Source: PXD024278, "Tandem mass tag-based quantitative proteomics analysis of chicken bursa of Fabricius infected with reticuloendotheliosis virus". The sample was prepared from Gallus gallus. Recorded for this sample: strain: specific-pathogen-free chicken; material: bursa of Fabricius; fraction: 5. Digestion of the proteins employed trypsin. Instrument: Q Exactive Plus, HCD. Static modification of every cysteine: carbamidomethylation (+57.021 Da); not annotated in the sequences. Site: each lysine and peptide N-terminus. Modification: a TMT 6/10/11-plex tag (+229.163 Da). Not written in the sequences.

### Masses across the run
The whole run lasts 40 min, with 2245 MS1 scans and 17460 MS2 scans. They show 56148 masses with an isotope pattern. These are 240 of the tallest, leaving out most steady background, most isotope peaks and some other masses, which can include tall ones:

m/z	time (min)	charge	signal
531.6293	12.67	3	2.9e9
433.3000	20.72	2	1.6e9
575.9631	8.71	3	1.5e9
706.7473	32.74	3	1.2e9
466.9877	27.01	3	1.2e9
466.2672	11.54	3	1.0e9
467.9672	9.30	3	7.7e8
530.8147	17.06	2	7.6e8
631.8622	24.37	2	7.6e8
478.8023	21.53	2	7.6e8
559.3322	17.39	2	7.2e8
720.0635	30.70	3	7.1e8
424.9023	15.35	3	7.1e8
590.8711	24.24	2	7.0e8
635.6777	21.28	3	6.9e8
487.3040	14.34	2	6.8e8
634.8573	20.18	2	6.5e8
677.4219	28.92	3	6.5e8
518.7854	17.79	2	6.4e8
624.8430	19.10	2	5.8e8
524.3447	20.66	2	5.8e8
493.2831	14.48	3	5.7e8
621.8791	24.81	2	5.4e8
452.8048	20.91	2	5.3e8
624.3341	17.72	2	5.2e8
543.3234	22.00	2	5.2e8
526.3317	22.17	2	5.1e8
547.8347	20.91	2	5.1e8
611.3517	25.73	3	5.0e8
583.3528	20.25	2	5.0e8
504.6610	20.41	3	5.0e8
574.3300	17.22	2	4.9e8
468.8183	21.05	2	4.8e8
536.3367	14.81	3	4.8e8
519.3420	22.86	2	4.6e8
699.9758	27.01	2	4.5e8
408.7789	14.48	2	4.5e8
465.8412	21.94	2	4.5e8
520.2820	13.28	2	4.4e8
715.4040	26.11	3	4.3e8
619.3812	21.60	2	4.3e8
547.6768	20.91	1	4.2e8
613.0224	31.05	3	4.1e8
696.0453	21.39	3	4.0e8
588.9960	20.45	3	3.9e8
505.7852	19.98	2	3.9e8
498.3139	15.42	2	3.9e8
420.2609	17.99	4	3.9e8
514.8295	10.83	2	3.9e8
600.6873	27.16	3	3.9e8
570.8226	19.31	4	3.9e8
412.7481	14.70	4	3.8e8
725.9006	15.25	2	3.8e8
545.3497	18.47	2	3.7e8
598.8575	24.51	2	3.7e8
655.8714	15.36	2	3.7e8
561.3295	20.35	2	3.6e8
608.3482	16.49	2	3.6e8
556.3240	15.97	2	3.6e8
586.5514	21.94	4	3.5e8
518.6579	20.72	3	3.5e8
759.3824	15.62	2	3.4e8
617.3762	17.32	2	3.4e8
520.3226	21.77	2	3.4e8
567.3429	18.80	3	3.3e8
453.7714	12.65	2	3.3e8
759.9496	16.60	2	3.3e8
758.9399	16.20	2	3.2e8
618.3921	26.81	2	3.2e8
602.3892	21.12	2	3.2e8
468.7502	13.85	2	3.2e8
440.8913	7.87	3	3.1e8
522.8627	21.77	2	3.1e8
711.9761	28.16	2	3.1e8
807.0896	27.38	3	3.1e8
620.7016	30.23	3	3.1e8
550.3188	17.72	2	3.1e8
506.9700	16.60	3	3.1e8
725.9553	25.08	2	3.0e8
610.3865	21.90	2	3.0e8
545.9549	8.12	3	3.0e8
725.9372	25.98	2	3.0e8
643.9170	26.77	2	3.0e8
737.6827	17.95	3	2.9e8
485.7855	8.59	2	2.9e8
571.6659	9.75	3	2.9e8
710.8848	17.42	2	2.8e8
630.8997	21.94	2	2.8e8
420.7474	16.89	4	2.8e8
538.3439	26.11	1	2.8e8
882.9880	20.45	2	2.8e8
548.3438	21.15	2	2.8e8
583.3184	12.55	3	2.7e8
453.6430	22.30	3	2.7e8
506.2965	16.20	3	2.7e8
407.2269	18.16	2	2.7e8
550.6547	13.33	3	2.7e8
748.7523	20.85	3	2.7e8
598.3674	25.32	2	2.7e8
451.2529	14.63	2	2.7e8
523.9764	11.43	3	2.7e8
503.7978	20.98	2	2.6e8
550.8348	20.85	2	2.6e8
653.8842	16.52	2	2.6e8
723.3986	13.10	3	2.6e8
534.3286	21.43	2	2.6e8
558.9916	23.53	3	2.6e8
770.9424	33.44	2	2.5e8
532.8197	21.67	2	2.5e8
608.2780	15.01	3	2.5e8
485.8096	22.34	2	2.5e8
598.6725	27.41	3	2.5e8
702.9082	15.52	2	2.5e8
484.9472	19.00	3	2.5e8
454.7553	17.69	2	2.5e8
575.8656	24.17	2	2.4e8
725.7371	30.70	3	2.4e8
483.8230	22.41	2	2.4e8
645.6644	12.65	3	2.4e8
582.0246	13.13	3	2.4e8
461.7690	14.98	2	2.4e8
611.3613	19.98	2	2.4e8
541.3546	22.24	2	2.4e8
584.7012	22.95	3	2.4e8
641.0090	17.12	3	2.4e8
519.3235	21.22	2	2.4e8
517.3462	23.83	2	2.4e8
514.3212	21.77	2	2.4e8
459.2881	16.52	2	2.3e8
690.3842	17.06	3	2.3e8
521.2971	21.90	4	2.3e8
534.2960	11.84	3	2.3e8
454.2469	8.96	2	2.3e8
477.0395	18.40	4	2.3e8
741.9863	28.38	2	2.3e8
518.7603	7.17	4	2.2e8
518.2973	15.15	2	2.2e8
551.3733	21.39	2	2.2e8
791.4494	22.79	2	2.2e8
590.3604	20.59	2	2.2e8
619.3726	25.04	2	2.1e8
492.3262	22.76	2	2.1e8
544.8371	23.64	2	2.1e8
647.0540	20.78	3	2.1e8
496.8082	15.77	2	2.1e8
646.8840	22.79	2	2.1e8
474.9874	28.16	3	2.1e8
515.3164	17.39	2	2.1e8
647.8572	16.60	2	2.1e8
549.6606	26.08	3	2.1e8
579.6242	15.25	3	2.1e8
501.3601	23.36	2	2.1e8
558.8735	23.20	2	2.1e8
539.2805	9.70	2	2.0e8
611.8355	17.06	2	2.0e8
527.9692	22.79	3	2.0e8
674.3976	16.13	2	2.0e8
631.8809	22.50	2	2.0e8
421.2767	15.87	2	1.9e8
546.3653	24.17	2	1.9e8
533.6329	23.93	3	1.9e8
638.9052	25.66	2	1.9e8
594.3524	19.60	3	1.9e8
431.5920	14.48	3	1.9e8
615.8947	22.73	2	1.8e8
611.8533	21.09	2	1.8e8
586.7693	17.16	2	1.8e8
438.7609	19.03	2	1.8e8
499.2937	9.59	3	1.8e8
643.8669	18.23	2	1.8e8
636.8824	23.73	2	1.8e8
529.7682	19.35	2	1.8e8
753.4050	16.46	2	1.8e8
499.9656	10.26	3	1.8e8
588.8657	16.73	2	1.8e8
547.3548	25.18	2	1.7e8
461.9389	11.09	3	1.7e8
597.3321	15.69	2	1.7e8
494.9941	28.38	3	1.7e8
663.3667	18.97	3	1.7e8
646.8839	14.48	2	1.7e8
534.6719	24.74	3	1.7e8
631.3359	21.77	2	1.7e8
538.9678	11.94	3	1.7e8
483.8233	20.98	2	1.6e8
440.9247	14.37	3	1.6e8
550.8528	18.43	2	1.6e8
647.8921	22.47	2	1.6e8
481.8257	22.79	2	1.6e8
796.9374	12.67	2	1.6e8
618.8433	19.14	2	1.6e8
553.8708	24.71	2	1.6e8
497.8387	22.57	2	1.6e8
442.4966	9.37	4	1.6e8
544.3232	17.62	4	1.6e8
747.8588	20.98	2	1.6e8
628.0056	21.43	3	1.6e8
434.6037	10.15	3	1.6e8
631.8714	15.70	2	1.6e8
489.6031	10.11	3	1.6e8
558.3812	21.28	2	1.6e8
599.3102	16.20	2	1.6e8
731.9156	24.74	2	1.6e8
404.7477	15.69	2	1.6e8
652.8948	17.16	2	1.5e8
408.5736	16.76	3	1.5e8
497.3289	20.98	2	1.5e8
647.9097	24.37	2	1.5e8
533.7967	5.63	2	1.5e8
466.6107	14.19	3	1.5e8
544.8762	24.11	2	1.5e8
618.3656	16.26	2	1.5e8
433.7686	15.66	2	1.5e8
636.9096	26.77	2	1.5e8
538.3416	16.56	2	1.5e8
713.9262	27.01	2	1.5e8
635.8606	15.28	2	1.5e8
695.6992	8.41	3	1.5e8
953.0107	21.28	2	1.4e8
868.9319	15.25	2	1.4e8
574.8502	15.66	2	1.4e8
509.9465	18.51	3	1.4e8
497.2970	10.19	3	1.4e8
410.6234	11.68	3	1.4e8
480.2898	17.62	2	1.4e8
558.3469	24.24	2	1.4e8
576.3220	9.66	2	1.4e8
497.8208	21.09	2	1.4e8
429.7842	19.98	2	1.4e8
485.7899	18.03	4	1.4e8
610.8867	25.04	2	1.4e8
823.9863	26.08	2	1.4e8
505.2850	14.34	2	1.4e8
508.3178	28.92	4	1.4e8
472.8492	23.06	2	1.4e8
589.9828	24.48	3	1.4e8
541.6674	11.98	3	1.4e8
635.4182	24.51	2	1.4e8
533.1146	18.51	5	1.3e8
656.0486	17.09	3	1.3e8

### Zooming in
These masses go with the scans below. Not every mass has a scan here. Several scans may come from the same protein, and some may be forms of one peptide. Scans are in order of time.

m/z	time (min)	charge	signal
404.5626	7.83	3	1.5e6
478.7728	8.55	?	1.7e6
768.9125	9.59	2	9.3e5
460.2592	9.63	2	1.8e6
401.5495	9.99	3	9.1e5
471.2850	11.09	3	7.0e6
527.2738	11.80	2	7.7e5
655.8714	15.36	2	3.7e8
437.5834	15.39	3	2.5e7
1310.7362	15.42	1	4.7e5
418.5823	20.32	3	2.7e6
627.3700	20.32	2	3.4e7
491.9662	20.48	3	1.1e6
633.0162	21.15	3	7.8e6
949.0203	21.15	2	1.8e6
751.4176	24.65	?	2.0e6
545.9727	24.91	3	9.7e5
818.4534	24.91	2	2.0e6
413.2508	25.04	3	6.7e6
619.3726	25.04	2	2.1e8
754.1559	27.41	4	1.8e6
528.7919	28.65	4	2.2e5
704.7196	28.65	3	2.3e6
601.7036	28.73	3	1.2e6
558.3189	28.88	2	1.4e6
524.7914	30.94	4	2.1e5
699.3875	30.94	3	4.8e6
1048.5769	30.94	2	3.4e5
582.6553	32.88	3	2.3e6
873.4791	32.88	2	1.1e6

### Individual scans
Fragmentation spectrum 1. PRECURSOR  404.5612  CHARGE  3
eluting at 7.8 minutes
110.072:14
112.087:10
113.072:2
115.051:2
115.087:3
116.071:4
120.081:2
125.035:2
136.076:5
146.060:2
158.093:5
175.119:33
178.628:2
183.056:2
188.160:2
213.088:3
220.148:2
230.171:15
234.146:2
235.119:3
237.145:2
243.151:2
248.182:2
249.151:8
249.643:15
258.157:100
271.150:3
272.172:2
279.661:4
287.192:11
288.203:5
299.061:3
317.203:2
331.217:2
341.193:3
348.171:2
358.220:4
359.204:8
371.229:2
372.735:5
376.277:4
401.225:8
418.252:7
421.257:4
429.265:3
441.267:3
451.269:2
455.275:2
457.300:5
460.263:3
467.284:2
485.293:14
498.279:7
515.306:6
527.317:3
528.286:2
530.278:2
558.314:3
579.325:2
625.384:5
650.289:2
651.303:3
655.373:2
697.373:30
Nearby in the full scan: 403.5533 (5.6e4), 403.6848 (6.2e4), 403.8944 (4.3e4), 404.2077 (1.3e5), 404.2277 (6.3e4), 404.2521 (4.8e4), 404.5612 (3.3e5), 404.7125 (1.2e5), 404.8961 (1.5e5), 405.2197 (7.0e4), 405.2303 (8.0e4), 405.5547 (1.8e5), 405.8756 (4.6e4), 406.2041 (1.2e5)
Matches: {"GPTPDPSRR": "near certain"}
Source protein: N-terminal kinase-like protein (SCYL1, A0A8V0X7W2)
Peak annotations:
mz,ion
112.087,imm(R-NH3)
158.093,y1-NH3
175.119,y1
213.088,int PD
230.171,whole tag
249.151,y4-H2O(2+)
249.643,y4-NH3(2+)
258.157,y4(2+)
287.192,b1
331.217,y2
341.193,int PSR
401.225,y3-NH3
418.252,y3
457.300,a3
467.284,b3-H2O
485.293,b3
498.279,y4-NH3
515.306,y4
697.373,b5

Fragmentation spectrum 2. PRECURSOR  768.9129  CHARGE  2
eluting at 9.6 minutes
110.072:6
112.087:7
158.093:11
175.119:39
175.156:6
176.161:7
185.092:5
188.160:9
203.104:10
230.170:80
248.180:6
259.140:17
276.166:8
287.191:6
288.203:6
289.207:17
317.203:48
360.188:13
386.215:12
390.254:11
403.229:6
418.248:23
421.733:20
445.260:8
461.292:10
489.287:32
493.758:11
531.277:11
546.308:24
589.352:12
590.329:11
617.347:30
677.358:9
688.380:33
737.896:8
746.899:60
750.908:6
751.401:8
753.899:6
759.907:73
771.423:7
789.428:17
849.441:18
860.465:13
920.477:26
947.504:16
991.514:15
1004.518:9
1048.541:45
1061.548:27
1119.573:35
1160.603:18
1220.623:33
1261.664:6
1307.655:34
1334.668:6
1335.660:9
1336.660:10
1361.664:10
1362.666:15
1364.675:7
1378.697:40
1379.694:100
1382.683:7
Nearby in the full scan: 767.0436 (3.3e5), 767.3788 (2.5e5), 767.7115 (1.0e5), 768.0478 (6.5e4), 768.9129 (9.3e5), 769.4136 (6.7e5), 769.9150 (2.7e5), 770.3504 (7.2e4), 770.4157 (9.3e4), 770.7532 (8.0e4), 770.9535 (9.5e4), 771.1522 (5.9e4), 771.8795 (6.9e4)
Matches: {"STAGAATASGGVTTR": "near certain"}
Source protein: Uncharacterized protein (A0A8V0X3C9)
Peak annotations:
mz,ion
112.087,imm(R-NH3)
158.093,y1-NH3
175.119,y1
185.092,int TT-H2O
203.104,int TT
230.170,whole tag
259.140,y2-NH3
276.166,y2
289.207,a1
317.203,b1
360.188,y3-NH3
390.254,a2
418.248,b2
461.292,a3
489.287,b3
546.308,b4
589.352,a5
590.329,y6
617.347,b5
677.358,y7
688.380,b6
759.907,p-H2O(2+)
771.423,b7-H2O
789.428,b7
849.441,y9
860.465,b8
920.477,y10
947.504,b9
991.514,y11
1004.518,b10
1048.541,y12
1061.548,b11
1119.573,y13
1160.603,b12
1220.623,y14
1261.664,b13

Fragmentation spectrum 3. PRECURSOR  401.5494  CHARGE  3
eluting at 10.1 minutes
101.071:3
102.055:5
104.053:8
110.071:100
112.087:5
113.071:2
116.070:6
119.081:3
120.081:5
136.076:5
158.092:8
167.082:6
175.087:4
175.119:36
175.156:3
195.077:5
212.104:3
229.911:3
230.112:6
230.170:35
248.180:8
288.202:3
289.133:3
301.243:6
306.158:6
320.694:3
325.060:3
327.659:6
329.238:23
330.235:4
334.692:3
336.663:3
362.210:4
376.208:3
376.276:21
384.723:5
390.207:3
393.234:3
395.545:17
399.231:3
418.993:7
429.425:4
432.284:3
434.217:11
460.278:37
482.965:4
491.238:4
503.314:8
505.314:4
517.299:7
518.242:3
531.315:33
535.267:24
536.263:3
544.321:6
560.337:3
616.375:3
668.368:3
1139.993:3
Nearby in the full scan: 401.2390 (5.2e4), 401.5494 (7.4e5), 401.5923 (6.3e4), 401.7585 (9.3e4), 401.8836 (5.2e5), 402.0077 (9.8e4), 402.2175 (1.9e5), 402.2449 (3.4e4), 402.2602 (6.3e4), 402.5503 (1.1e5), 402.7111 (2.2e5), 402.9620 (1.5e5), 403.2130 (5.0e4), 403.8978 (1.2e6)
Matches: {"VMAHTQMR": "near certain"}
Source protein: Large ribosomal subunit protein uL3 (RCJMB04_14e22, Q5ZJZ2)
Peak annotations:
mz,ion
101.071,imm(Q)
104.053,imm(M)
110.071,imm(H)
112.087,imm(R-NH3)
158.092,y1-NH3
175.119,y1
212.104,int TQ-H2O
230.112,int TQ
230.170,whole tag
289.133,y2-NH3
301.243,a1
306.158,y2
327.659,y5-H2O(2+)
329.238,b1
334.692,b4(2+)
336.663,y5(2+)
376.208,b5-H2O(2+)
395.545,p-H2O(3+)
432.284,a2
434.217,y3
460.278,b2
503.314,a3
518.242,y4-NH3
531.315,b3
535.267,y4
668.368,b4

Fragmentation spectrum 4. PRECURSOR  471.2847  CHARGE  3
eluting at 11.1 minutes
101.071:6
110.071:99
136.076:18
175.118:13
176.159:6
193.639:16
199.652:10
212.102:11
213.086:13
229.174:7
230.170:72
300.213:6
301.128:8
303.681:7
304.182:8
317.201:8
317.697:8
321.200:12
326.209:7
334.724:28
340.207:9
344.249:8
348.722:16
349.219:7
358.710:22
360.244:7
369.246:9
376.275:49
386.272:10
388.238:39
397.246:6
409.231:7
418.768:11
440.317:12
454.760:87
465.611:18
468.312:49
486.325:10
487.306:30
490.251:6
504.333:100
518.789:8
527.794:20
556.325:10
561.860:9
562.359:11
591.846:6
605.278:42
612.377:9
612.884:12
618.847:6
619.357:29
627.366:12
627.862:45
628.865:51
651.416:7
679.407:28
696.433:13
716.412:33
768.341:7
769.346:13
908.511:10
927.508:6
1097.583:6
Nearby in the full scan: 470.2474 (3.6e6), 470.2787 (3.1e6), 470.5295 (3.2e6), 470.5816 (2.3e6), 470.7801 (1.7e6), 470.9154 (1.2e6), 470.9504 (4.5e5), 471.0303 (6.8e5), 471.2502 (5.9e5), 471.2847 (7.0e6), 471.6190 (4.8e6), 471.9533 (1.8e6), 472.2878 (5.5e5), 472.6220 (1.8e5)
Matches: {"RVPNPDQK": "near certain"}
Source protein: Cartilage oligomeric matrix protein (COMP, A0A8V1AFJ0)
Peak annotations:
mz,ion
101.071,imm(Q)
193.639,b1(2+)
212.102,int PN
213.086,int PD
230.170,whole tag
340.207,b4-NH3(2+)
348.722,b4(2+)
358.710,y4(2+)
376.275,y1
386.272,b1
388.238,b5-H2O(2+)
397.246,b5(2+)
454.760,b6(2+)
465.611,p-NH3(3+)
468.312,b2-NH3
486.325,y2-H2O
487.306,y2-NH3
504.333,y2
518.789,b7(2+)
619.357,y3
679.407,b4-NH3
696.433,b4
716.412,y4
908.511,b6
927.508,y6

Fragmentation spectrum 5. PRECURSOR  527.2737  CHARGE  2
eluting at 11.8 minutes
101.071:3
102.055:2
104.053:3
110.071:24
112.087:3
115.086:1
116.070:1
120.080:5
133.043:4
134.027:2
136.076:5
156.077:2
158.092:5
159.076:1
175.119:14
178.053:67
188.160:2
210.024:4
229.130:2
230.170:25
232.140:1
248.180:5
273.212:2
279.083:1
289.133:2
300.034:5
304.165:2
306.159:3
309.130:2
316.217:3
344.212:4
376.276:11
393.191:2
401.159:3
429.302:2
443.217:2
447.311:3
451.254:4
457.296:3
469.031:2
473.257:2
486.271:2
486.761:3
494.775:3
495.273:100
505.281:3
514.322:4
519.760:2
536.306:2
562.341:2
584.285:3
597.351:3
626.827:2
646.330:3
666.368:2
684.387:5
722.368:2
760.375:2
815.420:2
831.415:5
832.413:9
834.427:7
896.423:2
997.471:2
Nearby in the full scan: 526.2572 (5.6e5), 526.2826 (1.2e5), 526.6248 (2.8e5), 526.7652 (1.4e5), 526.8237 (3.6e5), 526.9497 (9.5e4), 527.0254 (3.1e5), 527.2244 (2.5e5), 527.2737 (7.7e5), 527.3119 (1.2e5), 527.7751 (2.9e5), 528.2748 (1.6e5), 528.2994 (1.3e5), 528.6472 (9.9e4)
Matches: {"NLGM[Oxidation]SMR": "very likely"}
Source protein: Zinc finger matrin-type 2 (ZMAT2, A0A8V0YFT5)
Peak annotations:
mz,ion
104.053,imm(M)
112.087,imm(R-NH3)
158.092,y1-NH3
175.119,y1
230.170,whole tag
289.133,y2-NH3
306.159,y2
316.217,a1
344.212,b1
393.191,y3
429.302,a2
457.296,b2
495.273,p-CH4SO(2+)
514.322,b3
597.351,b4-CH4SO
646.330,y6-CH4SO
684.387,b5-CH4SO

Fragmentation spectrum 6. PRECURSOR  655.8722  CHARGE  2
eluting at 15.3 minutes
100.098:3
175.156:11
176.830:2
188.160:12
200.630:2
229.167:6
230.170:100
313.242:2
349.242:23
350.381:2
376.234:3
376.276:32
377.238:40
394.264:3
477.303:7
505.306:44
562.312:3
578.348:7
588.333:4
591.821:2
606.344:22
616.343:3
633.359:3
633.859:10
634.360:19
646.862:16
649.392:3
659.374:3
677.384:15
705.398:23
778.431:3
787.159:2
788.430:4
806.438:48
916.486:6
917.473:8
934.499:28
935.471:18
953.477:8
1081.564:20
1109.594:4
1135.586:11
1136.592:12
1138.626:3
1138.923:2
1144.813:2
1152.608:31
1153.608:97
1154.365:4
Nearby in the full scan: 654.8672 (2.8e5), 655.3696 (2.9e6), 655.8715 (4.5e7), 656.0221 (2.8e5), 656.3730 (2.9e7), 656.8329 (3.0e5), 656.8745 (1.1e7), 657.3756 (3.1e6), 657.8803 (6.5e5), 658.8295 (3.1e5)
Matches: {"FQTAEEK": "near certain"}
Source protein: Large ribosomal subunit protein uL3 (RCJMB04_14e22, Q5ZJZ2)
Peak annotations:
mz,ion
230.170,whole tag
349.242,a1
376.276,y1
377.238,b1
477.303,a2
578.348,a3
588.333,b3-H2O
606.344,b3
616.343,y3-H2O
634.360,y3
646.862,p-H2O(2+)
659.374,b4-H2O
677.384,b4
705.398,y4
788.430,y5-H2O
916.486,y6-H2O
934.499,y6
935.471,b6

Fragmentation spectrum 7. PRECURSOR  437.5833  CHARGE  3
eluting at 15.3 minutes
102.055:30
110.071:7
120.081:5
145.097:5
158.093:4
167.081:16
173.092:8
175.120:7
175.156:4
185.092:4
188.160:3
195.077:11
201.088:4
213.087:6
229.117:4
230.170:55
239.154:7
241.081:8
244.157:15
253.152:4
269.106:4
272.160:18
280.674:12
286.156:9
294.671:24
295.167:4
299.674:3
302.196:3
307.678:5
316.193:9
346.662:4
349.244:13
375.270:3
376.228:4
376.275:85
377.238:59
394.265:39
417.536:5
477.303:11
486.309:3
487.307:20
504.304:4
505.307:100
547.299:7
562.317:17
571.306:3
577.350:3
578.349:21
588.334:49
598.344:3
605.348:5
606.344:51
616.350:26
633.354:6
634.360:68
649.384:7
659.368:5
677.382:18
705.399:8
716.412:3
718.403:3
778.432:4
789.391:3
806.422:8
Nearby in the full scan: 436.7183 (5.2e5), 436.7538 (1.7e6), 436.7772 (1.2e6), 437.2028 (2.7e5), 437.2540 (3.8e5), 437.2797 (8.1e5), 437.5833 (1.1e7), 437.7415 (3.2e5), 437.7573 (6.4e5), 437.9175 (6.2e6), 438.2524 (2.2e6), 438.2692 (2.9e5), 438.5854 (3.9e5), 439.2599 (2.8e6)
The same neutral mass as scan 6, at another charge and at about the same time. The peaks in common include that scan's b1, b3, b4, y1, y3 and y4.
Matches: {"FQTAEEK": "near certain"}
Source protein: Large ribosomal subunit protein uL3 (RCJMB04_14e22, Q5ZJZ2)
Peak annotations:
mz,ion
102.055,imm(E)
120.081,imm(F)
145.097,int TA-CO
173.092,int TA
201.088,int AE
230.170,whole tag
244.157,y2-H2O(2+)
349.244,a1
376.275,y1
377.238,b1
477.303,a2
487.307,y2-H2O
578.349,a3
588.334,b3-H2O
606.344,b3
616.350,y3-H2O
634.360,y3
649.384,a4
659.368,b4-H2O
677.382,b4
705.399,y4
778.432,a5
789.391,b5-NH3
806.422,b5

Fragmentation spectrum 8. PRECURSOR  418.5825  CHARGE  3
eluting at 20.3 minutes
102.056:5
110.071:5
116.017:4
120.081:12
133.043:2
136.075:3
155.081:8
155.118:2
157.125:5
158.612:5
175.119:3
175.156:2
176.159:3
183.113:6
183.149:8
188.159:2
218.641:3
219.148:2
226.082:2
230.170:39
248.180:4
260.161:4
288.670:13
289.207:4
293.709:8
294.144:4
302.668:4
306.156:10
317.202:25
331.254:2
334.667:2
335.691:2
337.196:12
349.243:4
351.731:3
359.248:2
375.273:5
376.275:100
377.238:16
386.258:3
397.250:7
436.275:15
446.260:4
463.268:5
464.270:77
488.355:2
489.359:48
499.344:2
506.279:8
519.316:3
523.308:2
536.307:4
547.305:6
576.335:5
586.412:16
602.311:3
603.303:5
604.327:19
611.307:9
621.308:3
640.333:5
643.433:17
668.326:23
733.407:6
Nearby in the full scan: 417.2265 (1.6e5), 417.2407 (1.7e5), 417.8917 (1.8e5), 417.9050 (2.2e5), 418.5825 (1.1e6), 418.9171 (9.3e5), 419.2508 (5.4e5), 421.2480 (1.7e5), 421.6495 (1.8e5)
Matches: {"SFM[Oxidation]GPLK": "near certain"}
Source protein: Large ribosomal subunit protein uL3 (RCJMB04_14e22, Q5ZJZ2)
Peak annotations:
mz,ion
120.081,imm(F)
155.081,int GP
230.170,whole tag
289.207,a1
293.709,y3(2+)
317.202,b1
359.248,y1-NH3
376.275,y1
397.250,p-CH4SO(3+)
436.275,a2
446.260,b2-H2O
464.270,b2
489.359,y2
547.305,b3-CH4SO
586.412,y3
604.327,b4-CH4SO
611.307,b3
640.333,a4
643.433,y4
668.326,b4

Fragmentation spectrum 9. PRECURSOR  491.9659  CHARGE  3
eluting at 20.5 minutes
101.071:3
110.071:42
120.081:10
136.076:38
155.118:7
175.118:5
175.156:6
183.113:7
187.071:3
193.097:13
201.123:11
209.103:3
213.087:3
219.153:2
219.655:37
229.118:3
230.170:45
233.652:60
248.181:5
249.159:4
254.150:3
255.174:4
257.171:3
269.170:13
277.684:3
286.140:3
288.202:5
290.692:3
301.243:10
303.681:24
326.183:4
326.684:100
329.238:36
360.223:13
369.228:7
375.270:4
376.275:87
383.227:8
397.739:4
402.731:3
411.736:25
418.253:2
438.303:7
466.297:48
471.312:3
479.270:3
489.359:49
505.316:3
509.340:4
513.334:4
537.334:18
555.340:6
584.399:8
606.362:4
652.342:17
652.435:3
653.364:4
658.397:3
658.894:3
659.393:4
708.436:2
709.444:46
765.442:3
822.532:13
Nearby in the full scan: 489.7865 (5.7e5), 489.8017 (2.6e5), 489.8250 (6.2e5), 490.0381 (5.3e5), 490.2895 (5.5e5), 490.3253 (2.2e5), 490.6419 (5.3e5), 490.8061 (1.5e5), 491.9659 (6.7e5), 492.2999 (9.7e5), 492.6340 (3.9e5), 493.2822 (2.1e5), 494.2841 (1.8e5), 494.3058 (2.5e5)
Matches: unassigned

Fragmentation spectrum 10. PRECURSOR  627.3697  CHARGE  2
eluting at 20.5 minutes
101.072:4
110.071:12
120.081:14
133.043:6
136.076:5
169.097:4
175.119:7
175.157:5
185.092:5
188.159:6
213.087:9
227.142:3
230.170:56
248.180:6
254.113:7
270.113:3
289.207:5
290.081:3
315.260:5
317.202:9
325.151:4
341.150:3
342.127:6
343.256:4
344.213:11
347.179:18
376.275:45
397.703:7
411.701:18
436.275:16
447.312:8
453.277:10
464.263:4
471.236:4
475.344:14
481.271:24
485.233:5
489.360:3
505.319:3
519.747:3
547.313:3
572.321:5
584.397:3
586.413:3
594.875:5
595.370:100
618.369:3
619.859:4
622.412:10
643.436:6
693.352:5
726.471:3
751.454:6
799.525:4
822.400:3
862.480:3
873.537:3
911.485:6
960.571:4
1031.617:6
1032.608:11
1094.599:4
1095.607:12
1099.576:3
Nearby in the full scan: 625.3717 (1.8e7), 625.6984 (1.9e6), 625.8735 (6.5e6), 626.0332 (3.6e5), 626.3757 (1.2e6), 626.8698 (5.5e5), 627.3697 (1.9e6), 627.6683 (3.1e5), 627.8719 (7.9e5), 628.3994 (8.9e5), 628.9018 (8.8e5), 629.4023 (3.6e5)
Same neutral mass as scan 8, at another charge and at about the same time. The peaks in common include scan 8's b1, y1, y2, y3 and y4.
Matches: {"SFM[Oxidation]GPLK": "near certain"}
Source protein: Large ribosomal subunit protein uL3 (RCJMB04_14e22, Q5ZJZ2)
Peak annotations:
mz,ion
120.081,imm(F)
230.170,whole tag
289.207,a1
317.202,b1
376.275,y1
436.275,a2
489.360,y2
586.413,y3
595.370,p-CH4SO(2+)
618.369,p-H2O(2+)
643.436,y4
726.471,y5-CH4SO
873.537,y6-CH4SO

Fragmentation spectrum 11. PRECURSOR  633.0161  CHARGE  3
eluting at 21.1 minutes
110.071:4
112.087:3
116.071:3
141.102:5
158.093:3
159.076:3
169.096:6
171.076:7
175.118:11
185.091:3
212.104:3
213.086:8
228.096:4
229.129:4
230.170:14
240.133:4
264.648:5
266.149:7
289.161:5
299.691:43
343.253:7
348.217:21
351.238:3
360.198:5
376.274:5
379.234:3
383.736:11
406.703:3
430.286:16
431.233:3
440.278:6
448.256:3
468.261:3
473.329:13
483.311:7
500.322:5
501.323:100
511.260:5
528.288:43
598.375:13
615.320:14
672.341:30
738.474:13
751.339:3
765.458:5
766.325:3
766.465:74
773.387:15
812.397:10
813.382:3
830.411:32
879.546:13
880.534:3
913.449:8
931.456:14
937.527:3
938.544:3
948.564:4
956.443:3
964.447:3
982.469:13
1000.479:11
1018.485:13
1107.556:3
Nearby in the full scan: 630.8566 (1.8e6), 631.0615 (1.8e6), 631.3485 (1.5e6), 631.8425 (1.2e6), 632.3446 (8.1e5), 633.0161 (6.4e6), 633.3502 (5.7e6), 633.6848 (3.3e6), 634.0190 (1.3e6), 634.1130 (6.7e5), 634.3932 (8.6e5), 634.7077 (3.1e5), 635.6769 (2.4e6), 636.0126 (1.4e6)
Matches: {"LSAPPALSTGTGSPAAGGR": "near certain"}
Source protein: Coronin (CORO1B, A0A8V0ZQD9)
Peak annotations:
mz,ion
112.087,imm(R-NH3)
141.102,int AP-CO
158.093,y1-NH3
159.076,int SA
169.096,int AP
175.118,y1
185.091,int SP
230.170,whole tag
240.133,int PAA
264.648,y6(2+)
266.149,int APP
289.161,y3
343.253,b1
360.198,y4
379.234,int PPAL
406.703,y10-H2O(2+)
430.286,b2
431.233,y5
473.329,a3
483.311,b3-H2O
501.323,b3
511.260,y6-NH3
528.288,y6
598.375,b4
615.320,y7
672.341,y8
738.474,a6
766.465,b6
773.387,y9
812.397,y10-H2O
813.382,y10-NH3
830.411,y10
879.546,b7
913.449,y11-H2O
931.456,y11
948.564,b8-H2O
1000.479,y12-H2O
1018.485,y12

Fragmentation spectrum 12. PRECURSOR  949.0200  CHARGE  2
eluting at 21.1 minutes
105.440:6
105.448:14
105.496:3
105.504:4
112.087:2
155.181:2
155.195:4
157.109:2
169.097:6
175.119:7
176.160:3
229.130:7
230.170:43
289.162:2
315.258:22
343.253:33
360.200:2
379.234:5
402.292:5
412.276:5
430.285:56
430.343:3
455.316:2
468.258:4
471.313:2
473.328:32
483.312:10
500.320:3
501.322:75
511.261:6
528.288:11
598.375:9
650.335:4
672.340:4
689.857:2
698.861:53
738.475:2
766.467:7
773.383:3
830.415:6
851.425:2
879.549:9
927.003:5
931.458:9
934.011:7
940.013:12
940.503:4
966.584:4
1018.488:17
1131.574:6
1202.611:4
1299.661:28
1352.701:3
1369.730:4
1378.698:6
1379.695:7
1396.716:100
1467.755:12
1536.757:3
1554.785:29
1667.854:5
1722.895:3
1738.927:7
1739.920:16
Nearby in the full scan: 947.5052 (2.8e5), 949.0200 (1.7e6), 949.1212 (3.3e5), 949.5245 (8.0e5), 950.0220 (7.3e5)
Same neutral mass as scan 11, at another charge and at about the same time. Shared peaks include that scan's y3, y4, y6, y8, y9, y10, y11 and y12.
Matches: {"LSAPPALSTGTGSPAAGGR": "near certain"}
Source protein: Coronin (CORO1B, A0A8V0ZQD9)
Peak annotations:
mz,ion
112.087,imm(R-NH3)
157.109,y1-H2O
169.097,int AP
175.119,y1
230.170,whole tag
289.162,y3
315.258,a1
343.253,b1
360.200,y4
379.234,int PPAL
402.292,a2
412.276,b2-H2O
430.285,b2
473.328,a3
483.312,b3-H2O
501.322,b3
511.261,y6-NH3
528.288,y6
598.375,b4
650.335,y15(2+)
672.340,y8
689.857,y16-H2O(2+)
698.861,y16(2+)
738.475,a6
766.467,b6
773.383,y9
830.415,y10
879.549,b7
931.458,y11
940.013,p-H2O(2+)
940.503,p-NH3(2+)
966.584,b8
1018.488,y12
1131.574,y13
1202.611,y14
1299.661,y15
1378.698,y16-H2O
1379.695,y16-NH3
1396.716,y16
1467.755,y17
1554.785,y18

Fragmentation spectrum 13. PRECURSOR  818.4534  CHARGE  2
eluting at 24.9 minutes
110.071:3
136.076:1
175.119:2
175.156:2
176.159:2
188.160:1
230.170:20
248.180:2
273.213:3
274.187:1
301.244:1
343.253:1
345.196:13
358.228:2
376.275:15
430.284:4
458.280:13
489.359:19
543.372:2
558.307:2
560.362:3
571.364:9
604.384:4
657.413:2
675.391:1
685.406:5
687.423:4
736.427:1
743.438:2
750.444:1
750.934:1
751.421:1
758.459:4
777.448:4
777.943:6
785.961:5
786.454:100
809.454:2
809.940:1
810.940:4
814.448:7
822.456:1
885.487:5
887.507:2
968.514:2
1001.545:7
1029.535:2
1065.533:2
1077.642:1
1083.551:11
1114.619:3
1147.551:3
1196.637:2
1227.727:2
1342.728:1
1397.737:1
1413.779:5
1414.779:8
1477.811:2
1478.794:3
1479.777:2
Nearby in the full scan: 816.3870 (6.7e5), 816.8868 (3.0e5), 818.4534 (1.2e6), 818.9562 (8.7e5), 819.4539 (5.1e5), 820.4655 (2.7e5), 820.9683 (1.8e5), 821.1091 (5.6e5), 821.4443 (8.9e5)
Matches: {"DLINEAM[Oxidation]DIK": "near certain"}
Source protein: Serine/threonine-protein kinase 4 (STK4, Q5ZJK4)
Peak annotations:
mz,ion
230.170,whole tag
345.196,b1
376.275,y1
430.284,a2
458.280,b2
489.359,y2
543.372,a3
571.364,b3
604.384,y3
657.413,a4
685.406,b4
687.423,y4-CH4SO
751.421,y4
758.459,y5-CH4SO
786.454,a5
809.454,p-H2O(2+)
809.940,p-NH3(2+)
814.448,b5
822.456,y5
885.487,b6
887.507,y6-CH4SO
1001.545,y7-CH4SO
1065.533,y7
1083.551,b8-CH4SO
1147.551,b8
1196.637,b9-CH4SO

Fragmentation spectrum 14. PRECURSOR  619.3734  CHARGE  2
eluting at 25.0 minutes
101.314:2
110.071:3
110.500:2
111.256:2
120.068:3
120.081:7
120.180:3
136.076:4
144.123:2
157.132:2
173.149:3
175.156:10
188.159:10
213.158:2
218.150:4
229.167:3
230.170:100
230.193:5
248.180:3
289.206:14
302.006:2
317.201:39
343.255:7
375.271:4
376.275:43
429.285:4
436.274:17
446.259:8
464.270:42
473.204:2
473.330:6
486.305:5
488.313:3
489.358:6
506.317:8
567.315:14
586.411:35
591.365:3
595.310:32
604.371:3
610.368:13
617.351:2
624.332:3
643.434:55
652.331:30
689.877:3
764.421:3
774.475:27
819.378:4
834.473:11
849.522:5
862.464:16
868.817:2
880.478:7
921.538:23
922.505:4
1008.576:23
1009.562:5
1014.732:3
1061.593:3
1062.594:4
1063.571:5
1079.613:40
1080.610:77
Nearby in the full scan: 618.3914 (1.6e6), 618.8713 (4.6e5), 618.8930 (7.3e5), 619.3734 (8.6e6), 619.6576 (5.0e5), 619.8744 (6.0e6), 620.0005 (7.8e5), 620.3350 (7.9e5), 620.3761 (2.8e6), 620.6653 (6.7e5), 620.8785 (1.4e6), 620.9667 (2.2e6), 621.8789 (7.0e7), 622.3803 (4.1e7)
Compared with scan 10, the neutral mass is about 15.99 Da lighter. Shared peaks include scan 10's b1, y1, y2, y3 and y4.
Matches: {"SFMGPLK": "near certain"}
Source protein: Large ribosomal subunit protein uL3 (RCJMB04_14e22, Q5ZJZ2)
Peak annotations:
mz,ion
120.081,imm(F)
230.170,whole tag
289.206,a1
317.201,b1
376.275,y1
436.274,a2
446.259,b2-H2O
464.270,b2
489.358,y2
567.315,a3
586.411,y3
595.310,b3
610.368,p-H2O(2+)
624.332,a4
643.434,y4
652.331,b4
774.475,y5
834.473,a6
862.464,b6
921.538,y6

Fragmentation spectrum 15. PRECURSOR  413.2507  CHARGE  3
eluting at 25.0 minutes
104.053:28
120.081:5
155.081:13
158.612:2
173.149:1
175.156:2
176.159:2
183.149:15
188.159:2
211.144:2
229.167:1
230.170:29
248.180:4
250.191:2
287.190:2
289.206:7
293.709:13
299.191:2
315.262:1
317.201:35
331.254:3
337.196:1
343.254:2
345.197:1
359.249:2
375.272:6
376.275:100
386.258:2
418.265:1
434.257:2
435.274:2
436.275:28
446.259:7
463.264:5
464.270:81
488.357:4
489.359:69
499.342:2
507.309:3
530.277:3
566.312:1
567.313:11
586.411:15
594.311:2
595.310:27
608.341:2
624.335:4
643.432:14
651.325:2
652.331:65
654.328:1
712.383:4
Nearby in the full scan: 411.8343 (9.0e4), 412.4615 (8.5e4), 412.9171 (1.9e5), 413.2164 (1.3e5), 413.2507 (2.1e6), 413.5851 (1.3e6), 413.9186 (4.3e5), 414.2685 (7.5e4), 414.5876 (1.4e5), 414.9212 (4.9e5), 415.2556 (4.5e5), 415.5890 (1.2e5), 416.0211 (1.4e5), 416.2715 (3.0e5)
The same neutral mass as scan 14, in a different charge state and at about the same time. Recurring here: that scan's b1, b2, b3, b4, y1, y2, y3 and y4.
Matches: {"SFMGPLK": "near certain"}
Source protein: Large ribosomal subunit protein uL3 (RCJMB04_14e22, Q5ZJZ2)
Peak annotations:
mz,ion
104.053,imm(M)
120.081,imm(F)
155.081,int GP
183.149,int PL-CO
211.144,int PL
230.170,whole tag
289.206,a1
293.709,y3(2+)
317.201,b1
359.249,y1-NH3
376.275,y1
436.275,a2
446.259,b2-H2O
464.270,b2
489.359,y2
567.313,a3
586.411,y3
595.310,b3
624.335,a4
643.432,y4
652.331,b4

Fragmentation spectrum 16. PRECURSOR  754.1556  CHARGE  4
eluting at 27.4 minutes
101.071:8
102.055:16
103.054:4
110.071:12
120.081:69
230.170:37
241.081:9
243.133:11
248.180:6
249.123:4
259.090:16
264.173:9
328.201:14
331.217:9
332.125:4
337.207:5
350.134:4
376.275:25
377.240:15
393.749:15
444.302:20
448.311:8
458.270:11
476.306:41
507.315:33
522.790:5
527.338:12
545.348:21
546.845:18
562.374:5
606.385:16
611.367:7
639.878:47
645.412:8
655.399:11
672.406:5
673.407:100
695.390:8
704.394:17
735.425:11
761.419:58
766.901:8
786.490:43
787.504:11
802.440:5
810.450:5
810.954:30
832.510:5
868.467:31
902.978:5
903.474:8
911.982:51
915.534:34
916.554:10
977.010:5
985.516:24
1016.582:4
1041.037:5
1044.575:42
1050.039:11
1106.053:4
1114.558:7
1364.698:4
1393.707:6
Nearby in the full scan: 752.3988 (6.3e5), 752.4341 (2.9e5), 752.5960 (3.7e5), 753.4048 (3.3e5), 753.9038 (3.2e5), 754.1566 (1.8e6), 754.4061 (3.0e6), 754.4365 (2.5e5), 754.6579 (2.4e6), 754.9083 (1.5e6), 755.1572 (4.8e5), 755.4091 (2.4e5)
Matches: {"TITQIEEFSDVNEGEKEVMK": "near certain"}
Source protein: SUZ12 polycomb repressive complex 2 subunit (SUZ12, A0A8V1ADX2)
Peak annotations:
mz,ion
101.071,imm(Q)
102.055,imm(E)
120.081,imm(F)
230.170,whole tag
241.081,int EE-H2O
243.133,int IE
259.090,int EE
331.217,b1
332.125,int FSD-H2O
350.134,int FSD
376.275,y1
444.302,b2
507.315,y2
527.338,b3-H2O
545.348,b3
546.845,y5(2+)
606.385,y3
611.367,y6(2+)
639.878,y7(2+)
645.412,a4
655.399,b4-H2O
673.407,b4
695.390,y8-H2O(2+)
704.394,y8(2+)
735.425,y4
761.419,y9(2+)
786.490,b5
802.440,y10-NH3(2+)
810.954,y10(2+)
868.467,y11(2+)
902.978,y12-H2O(2+)
903.474,y12-NH3(2+)
911.982,y12(2+)
915.534,b6
977.010,y13-NH3(2+)
985.516,y13(2+)
1016.582,a7
1041.037,y14-H2O(2+)
1044.575,b7
1050.039,y14(2+)
1106.053,y15-NH3(2+)
1114.558,y15(2+)
1393.707,b10

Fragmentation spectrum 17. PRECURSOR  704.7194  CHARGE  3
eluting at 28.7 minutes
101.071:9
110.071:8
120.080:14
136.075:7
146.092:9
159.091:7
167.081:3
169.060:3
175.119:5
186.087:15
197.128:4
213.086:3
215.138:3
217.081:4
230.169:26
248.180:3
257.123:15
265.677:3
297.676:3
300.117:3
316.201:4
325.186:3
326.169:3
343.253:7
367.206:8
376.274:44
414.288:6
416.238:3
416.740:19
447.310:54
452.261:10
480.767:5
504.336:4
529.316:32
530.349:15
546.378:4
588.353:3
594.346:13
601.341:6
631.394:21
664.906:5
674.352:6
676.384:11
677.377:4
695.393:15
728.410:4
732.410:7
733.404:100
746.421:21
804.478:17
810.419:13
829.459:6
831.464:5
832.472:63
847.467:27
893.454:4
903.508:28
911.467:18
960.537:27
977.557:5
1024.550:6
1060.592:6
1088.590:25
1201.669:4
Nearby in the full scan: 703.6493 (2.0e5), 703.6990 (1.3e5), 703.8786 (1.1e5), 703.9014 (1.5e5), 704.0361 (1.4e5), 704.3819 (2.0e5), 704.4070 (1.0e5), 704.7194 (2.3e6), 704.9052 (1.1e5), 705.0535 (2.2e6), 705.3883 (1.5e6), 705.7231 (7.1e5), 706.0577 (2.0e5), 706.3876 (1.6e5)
Matches: {"LADFGVAGQLTDTM[Oxidation]AK": "near certain"}
Source protein: Serine/threonine-protein kinase 4 (STK4, Q5ZJK4)
Peak annotations:
mz,ion
101.071,imm(Q)
120.080,imm(F)
186.087,int GQ
197.128,int LT-H2O
215.138,int LT
217.081,int TD
230.169,whole tag
257.123,int AGQ
265.677,y3-CH4SO(2+)
297.676,y3(2+)
343.253,b1
376.274,y1
414.288,b2
447.310,y2
529.316,b3
530.349,y3-CH4SO
594.346,y3
631.394,y4-CH4SO
676.384,b4
677.377,y4-H2O
695.393,y4
733.404,b5
746.421,y5-CH4SO
804.478,a6
810.419,y5
832.472,b6
847.467,y6-CH4SO
893.454,y6-H2O
903.508,b7
911.467,y6
960.537,b8
1024.550,y7
1060.592,a9
1088.590,b9
1201.669,b10

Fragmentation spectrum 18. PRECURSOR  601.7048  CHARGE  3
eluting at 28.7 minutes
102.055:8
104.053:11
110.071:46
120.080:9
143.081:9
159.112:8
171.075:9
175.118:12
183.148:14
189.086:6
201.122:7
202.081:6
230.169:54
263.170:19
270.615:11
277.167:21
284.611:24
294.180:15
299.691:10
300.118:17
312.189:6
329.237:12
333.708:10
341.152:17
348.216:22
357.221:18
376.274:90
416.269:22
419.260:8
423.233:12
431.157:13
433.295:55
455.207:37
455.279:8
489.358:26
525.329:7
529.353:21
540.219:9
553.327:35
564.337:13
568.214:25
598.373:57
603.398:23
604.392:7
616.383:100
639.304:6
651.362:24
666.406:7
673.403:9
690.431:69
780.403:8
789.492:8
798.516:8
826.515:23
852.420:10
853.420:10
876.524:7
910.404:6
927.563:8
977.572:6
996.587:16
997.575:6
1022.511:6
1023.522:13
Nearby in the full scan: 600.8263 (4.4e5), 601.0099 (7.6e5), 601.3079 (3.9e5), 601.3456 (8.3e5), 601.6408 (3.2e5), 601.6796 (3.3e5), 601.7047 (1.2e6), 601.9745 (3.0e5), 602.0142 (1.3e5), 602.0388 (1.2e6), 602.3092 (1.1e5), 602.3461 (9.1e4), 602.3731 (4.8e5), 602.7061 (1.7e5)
Matches: {"VSLSPITSVSNIK": "near certain"}
Source protein: Ubiquitin-associated protein 1 (UBAP1, A0A8V0YET8)
Peak annotations:
mz,ion
171.075,int TS-H2O
189.086,int TS
201.122,int SL
202.081,int SN
230.169,whole tag
294.180,int PIT-H2O
312.189,int PIT
329.237,b1
376.274,y1
416.269,b2
489.358,y2
529.353,b3
598.373,b4-H2O
603.398,y3
616.383,b4
673.403,y4-NH3
690.431,y4
789.492,y5
826.515,b6
876.524,y6
927.563,b7
977.572,y7
996.587,b8-H2O
Probably co-isolated: VSHLLGINVTDFTR, 3+, precursor 601.01. Ions: y1 175.118, y3 423.233, b3 553.327, y5 639.304, b4 666.406, y7 852.420

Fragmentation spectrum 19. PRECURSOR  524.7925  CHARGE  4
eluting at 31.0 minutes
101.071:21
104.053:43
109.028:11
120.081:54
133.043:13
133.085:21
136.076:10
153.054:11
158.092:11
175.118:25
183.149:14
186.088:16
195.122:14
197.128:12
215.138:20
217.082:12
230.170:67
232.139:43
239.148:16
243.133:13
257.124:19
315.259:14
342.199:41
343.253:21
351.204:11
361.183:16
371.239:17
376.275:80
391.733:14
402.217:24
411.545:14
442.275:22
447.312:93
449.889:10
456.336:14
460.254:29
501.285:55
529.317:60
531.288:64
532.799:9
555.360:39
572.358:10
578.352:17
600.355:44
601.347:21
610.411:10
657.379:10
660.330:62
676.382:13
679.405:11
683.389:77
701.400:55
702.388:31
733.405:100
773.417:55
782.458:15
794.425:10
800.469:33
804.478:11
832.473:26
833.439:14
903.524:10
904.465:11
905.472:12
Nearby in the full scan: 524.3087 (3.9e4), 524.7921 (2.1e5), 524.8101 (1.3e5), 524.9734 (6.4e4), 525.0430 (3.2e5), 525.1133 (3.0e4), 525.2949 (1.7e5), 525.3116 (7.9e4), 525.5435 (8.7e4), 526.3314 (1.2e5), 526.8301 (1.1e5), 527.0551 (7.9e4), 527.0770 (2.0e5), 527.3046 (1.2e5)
Compared with scan 17, the neutral mass is about 16.00 Da lighter. The peaks in common include scan 17's b1, b3, b4, b5, b6, y1 and y2. Moved by the same mass: scan 17's y3 to 578.352, y4 to 679.405, y5 to 794.425.
Matches: {"LADFGVAGQLTDTMAK": "near certain"}
Source protein: Serine/threonine-protein kinase 4 (STK4, Q5ZJK4)
Peak annotations:
mz,ion
101.071,imm(Q)
104.053,imm(M)
120.081,imm(F)
230.170,whole tag
257.124,int AGQ
315.259,a1
343.253,b1
376.275,y1
447.312,y2
529.317,b3
578.352,y3
676.382,b4
679.405,y4
733.405,b5
794.425,y5
804.478,a6
832.473,b6

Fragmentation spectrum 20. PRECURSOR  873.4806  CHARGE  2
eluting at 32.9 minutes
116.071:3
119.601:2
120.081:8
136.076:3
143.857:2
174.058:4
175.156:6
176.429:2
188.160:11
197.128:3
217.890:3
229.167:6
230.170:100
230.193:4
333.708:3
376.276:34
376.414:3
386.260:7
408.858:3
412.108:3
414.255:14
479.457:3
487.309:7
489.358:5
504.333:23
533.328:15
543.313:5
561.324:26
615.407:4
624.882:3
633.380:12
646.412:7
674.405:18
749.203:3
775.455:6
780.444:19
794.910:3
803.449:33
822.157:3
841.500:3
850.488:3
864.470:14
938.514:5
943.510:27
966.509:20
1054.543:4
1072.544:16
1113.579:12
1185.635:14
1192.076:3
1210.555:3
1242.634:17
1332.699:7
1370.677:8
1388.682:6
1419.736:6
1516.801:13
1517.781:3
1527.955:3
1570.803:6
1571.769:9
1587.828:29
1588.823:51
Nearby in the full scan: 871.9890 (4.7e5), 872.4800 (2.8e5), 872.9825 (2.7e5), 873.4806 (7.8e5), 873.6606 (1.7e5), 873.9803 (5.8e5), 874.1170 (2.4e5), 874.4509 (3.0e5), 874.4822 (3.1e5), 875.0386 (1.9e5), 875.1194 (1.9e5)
Matches: {"PSFLEYFEQK": "near certain"}
Source protein: Serine/threonine-protein kinase 4 (STK4, Q5ZJK4)
Peak annotations:
mz,ion
120.081,imm(F)
136.076,imm(Y)
230.170,whole tag
376.276,y1
386.260,a2
414.255,b2
487.309,y2-NH3
504.333,y2
533.328,a3
543.313,b3-H2O
561.324,b3
633.380,y3
646.412,a4
674.405,b4
775.455,a5
780.444,y4
803.449,b5
864.470,p-H2O(2+)
938.514,a6
943.510,y5
966.509,b6
1054.543,y6-H2O
1072.544,y6
1113.579,b7
1185.635,y7
1242.634,b8
1332.699,y8
1370.677,b9
1419.736,y9

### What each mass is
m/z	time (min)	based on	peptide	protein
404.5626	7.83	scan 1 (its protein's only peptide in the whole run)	GPTPDPSRR	SCYL1 (rests on one peptide)
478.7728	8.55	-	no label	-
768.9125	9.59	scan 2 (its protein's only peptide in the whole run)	STAGAATASGGVTTR	Uncharacterized protein (A0A8V0X3C9) (rests on one peptide)
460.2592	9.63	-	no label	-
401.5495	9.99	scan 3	VMAHTQMR	Large ribosomal subunit protein uL3 (Q5ZJZ2)
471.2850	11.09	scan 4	RVPNPDQK	COMP
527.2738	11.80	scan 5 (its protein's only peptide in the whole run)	NLGM[Oxidation]SMR	ZMAT2 (rests on one peptide)
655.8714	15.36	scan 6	FQTAEEK	Large ribosomal subunit protein uL3 (Q5ZJZ2)
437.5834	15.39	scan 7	FQTAEEK	Large ribosomal subunit protein uL3 (Q5ZJZ2)
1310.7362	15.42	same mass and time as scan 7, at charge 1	FQTAEEK	Large ribosomal subunit protein uL3 (Q5ZJZ2)
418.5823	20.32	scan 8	SFM[Oxidation]GPLK	Large ribosomal subunit protein uL3 (Q5ZJZ2)
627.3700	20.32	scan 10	SFM[Oxidation]GPLK	Large ribosomal subunit protein uL3 (Q5ZJZ2)
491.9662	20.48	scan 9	no label	-
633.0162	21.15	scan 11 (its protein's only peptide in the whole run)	LSAPPALSTGTGSPAAGGR	CORO1B (rests on one peptide)
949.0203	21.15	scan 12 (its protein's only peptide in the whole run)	LSAPPALSTGTGSPAAGGR	CORO1B (rests on one peptide)
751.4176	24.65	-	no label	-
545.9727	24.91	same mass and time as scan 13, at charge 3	DLINEAM[Oxidation]DIK	STK4
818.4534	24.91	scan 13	DLINEAM[Oxidation]DIK	STK4
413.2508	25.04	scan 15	SFMGPLK	Large ribosomal subunit protein uL3 (Q5ZJZ2)
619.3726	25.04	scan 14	SFMGPLK	Large ribosomal subunit protein uL3 (Q5ZJZ2)
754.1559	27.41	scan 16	TITQIEEFSDVNEGEKEVMK	SUZ12
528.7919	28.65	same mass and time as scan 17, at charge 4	LADFGVAGQLTDTM[Oxidation]AK	STK4
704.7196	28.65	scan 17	LADFGVAGQLTDTM[Oxidation]AK	STK4
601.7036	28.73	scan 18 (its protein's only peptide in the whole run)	VSLSPITSVSNIK	UBAP1 (rests on one peptide)
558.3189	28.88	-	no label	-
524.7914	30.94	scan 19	LADFGVAGQLTDTMAK	STK4
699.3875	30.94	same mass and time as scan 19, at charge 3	LADFGVAGQLTDTMAK	STK4
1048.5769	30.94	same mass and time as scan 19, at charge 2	LADFGVAGQLTDTMAK	STK4
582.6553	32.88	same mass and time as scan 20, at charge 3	PSFLEYFEQK	STK4
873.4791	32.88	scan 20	PSFLEYFEQK	STK4

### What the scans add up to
- Scans 3, 6, 7, 8, 10, 14 and 15: 3 peptides of Large ribosomal subunit protein uL3 (RCJMB04_14e22, Q5ZJZ2). These scans cover residues 162-169, 379-385 and 387-393 of its 403 residues.
- Scans 13, 17, 19 and 20: 3 peptides of Serine/threonine-protein kinase 4 (STK4, Q5ZJK4). These scans cover residues 164-179, 291-300 and 392-401 of its 486 residues.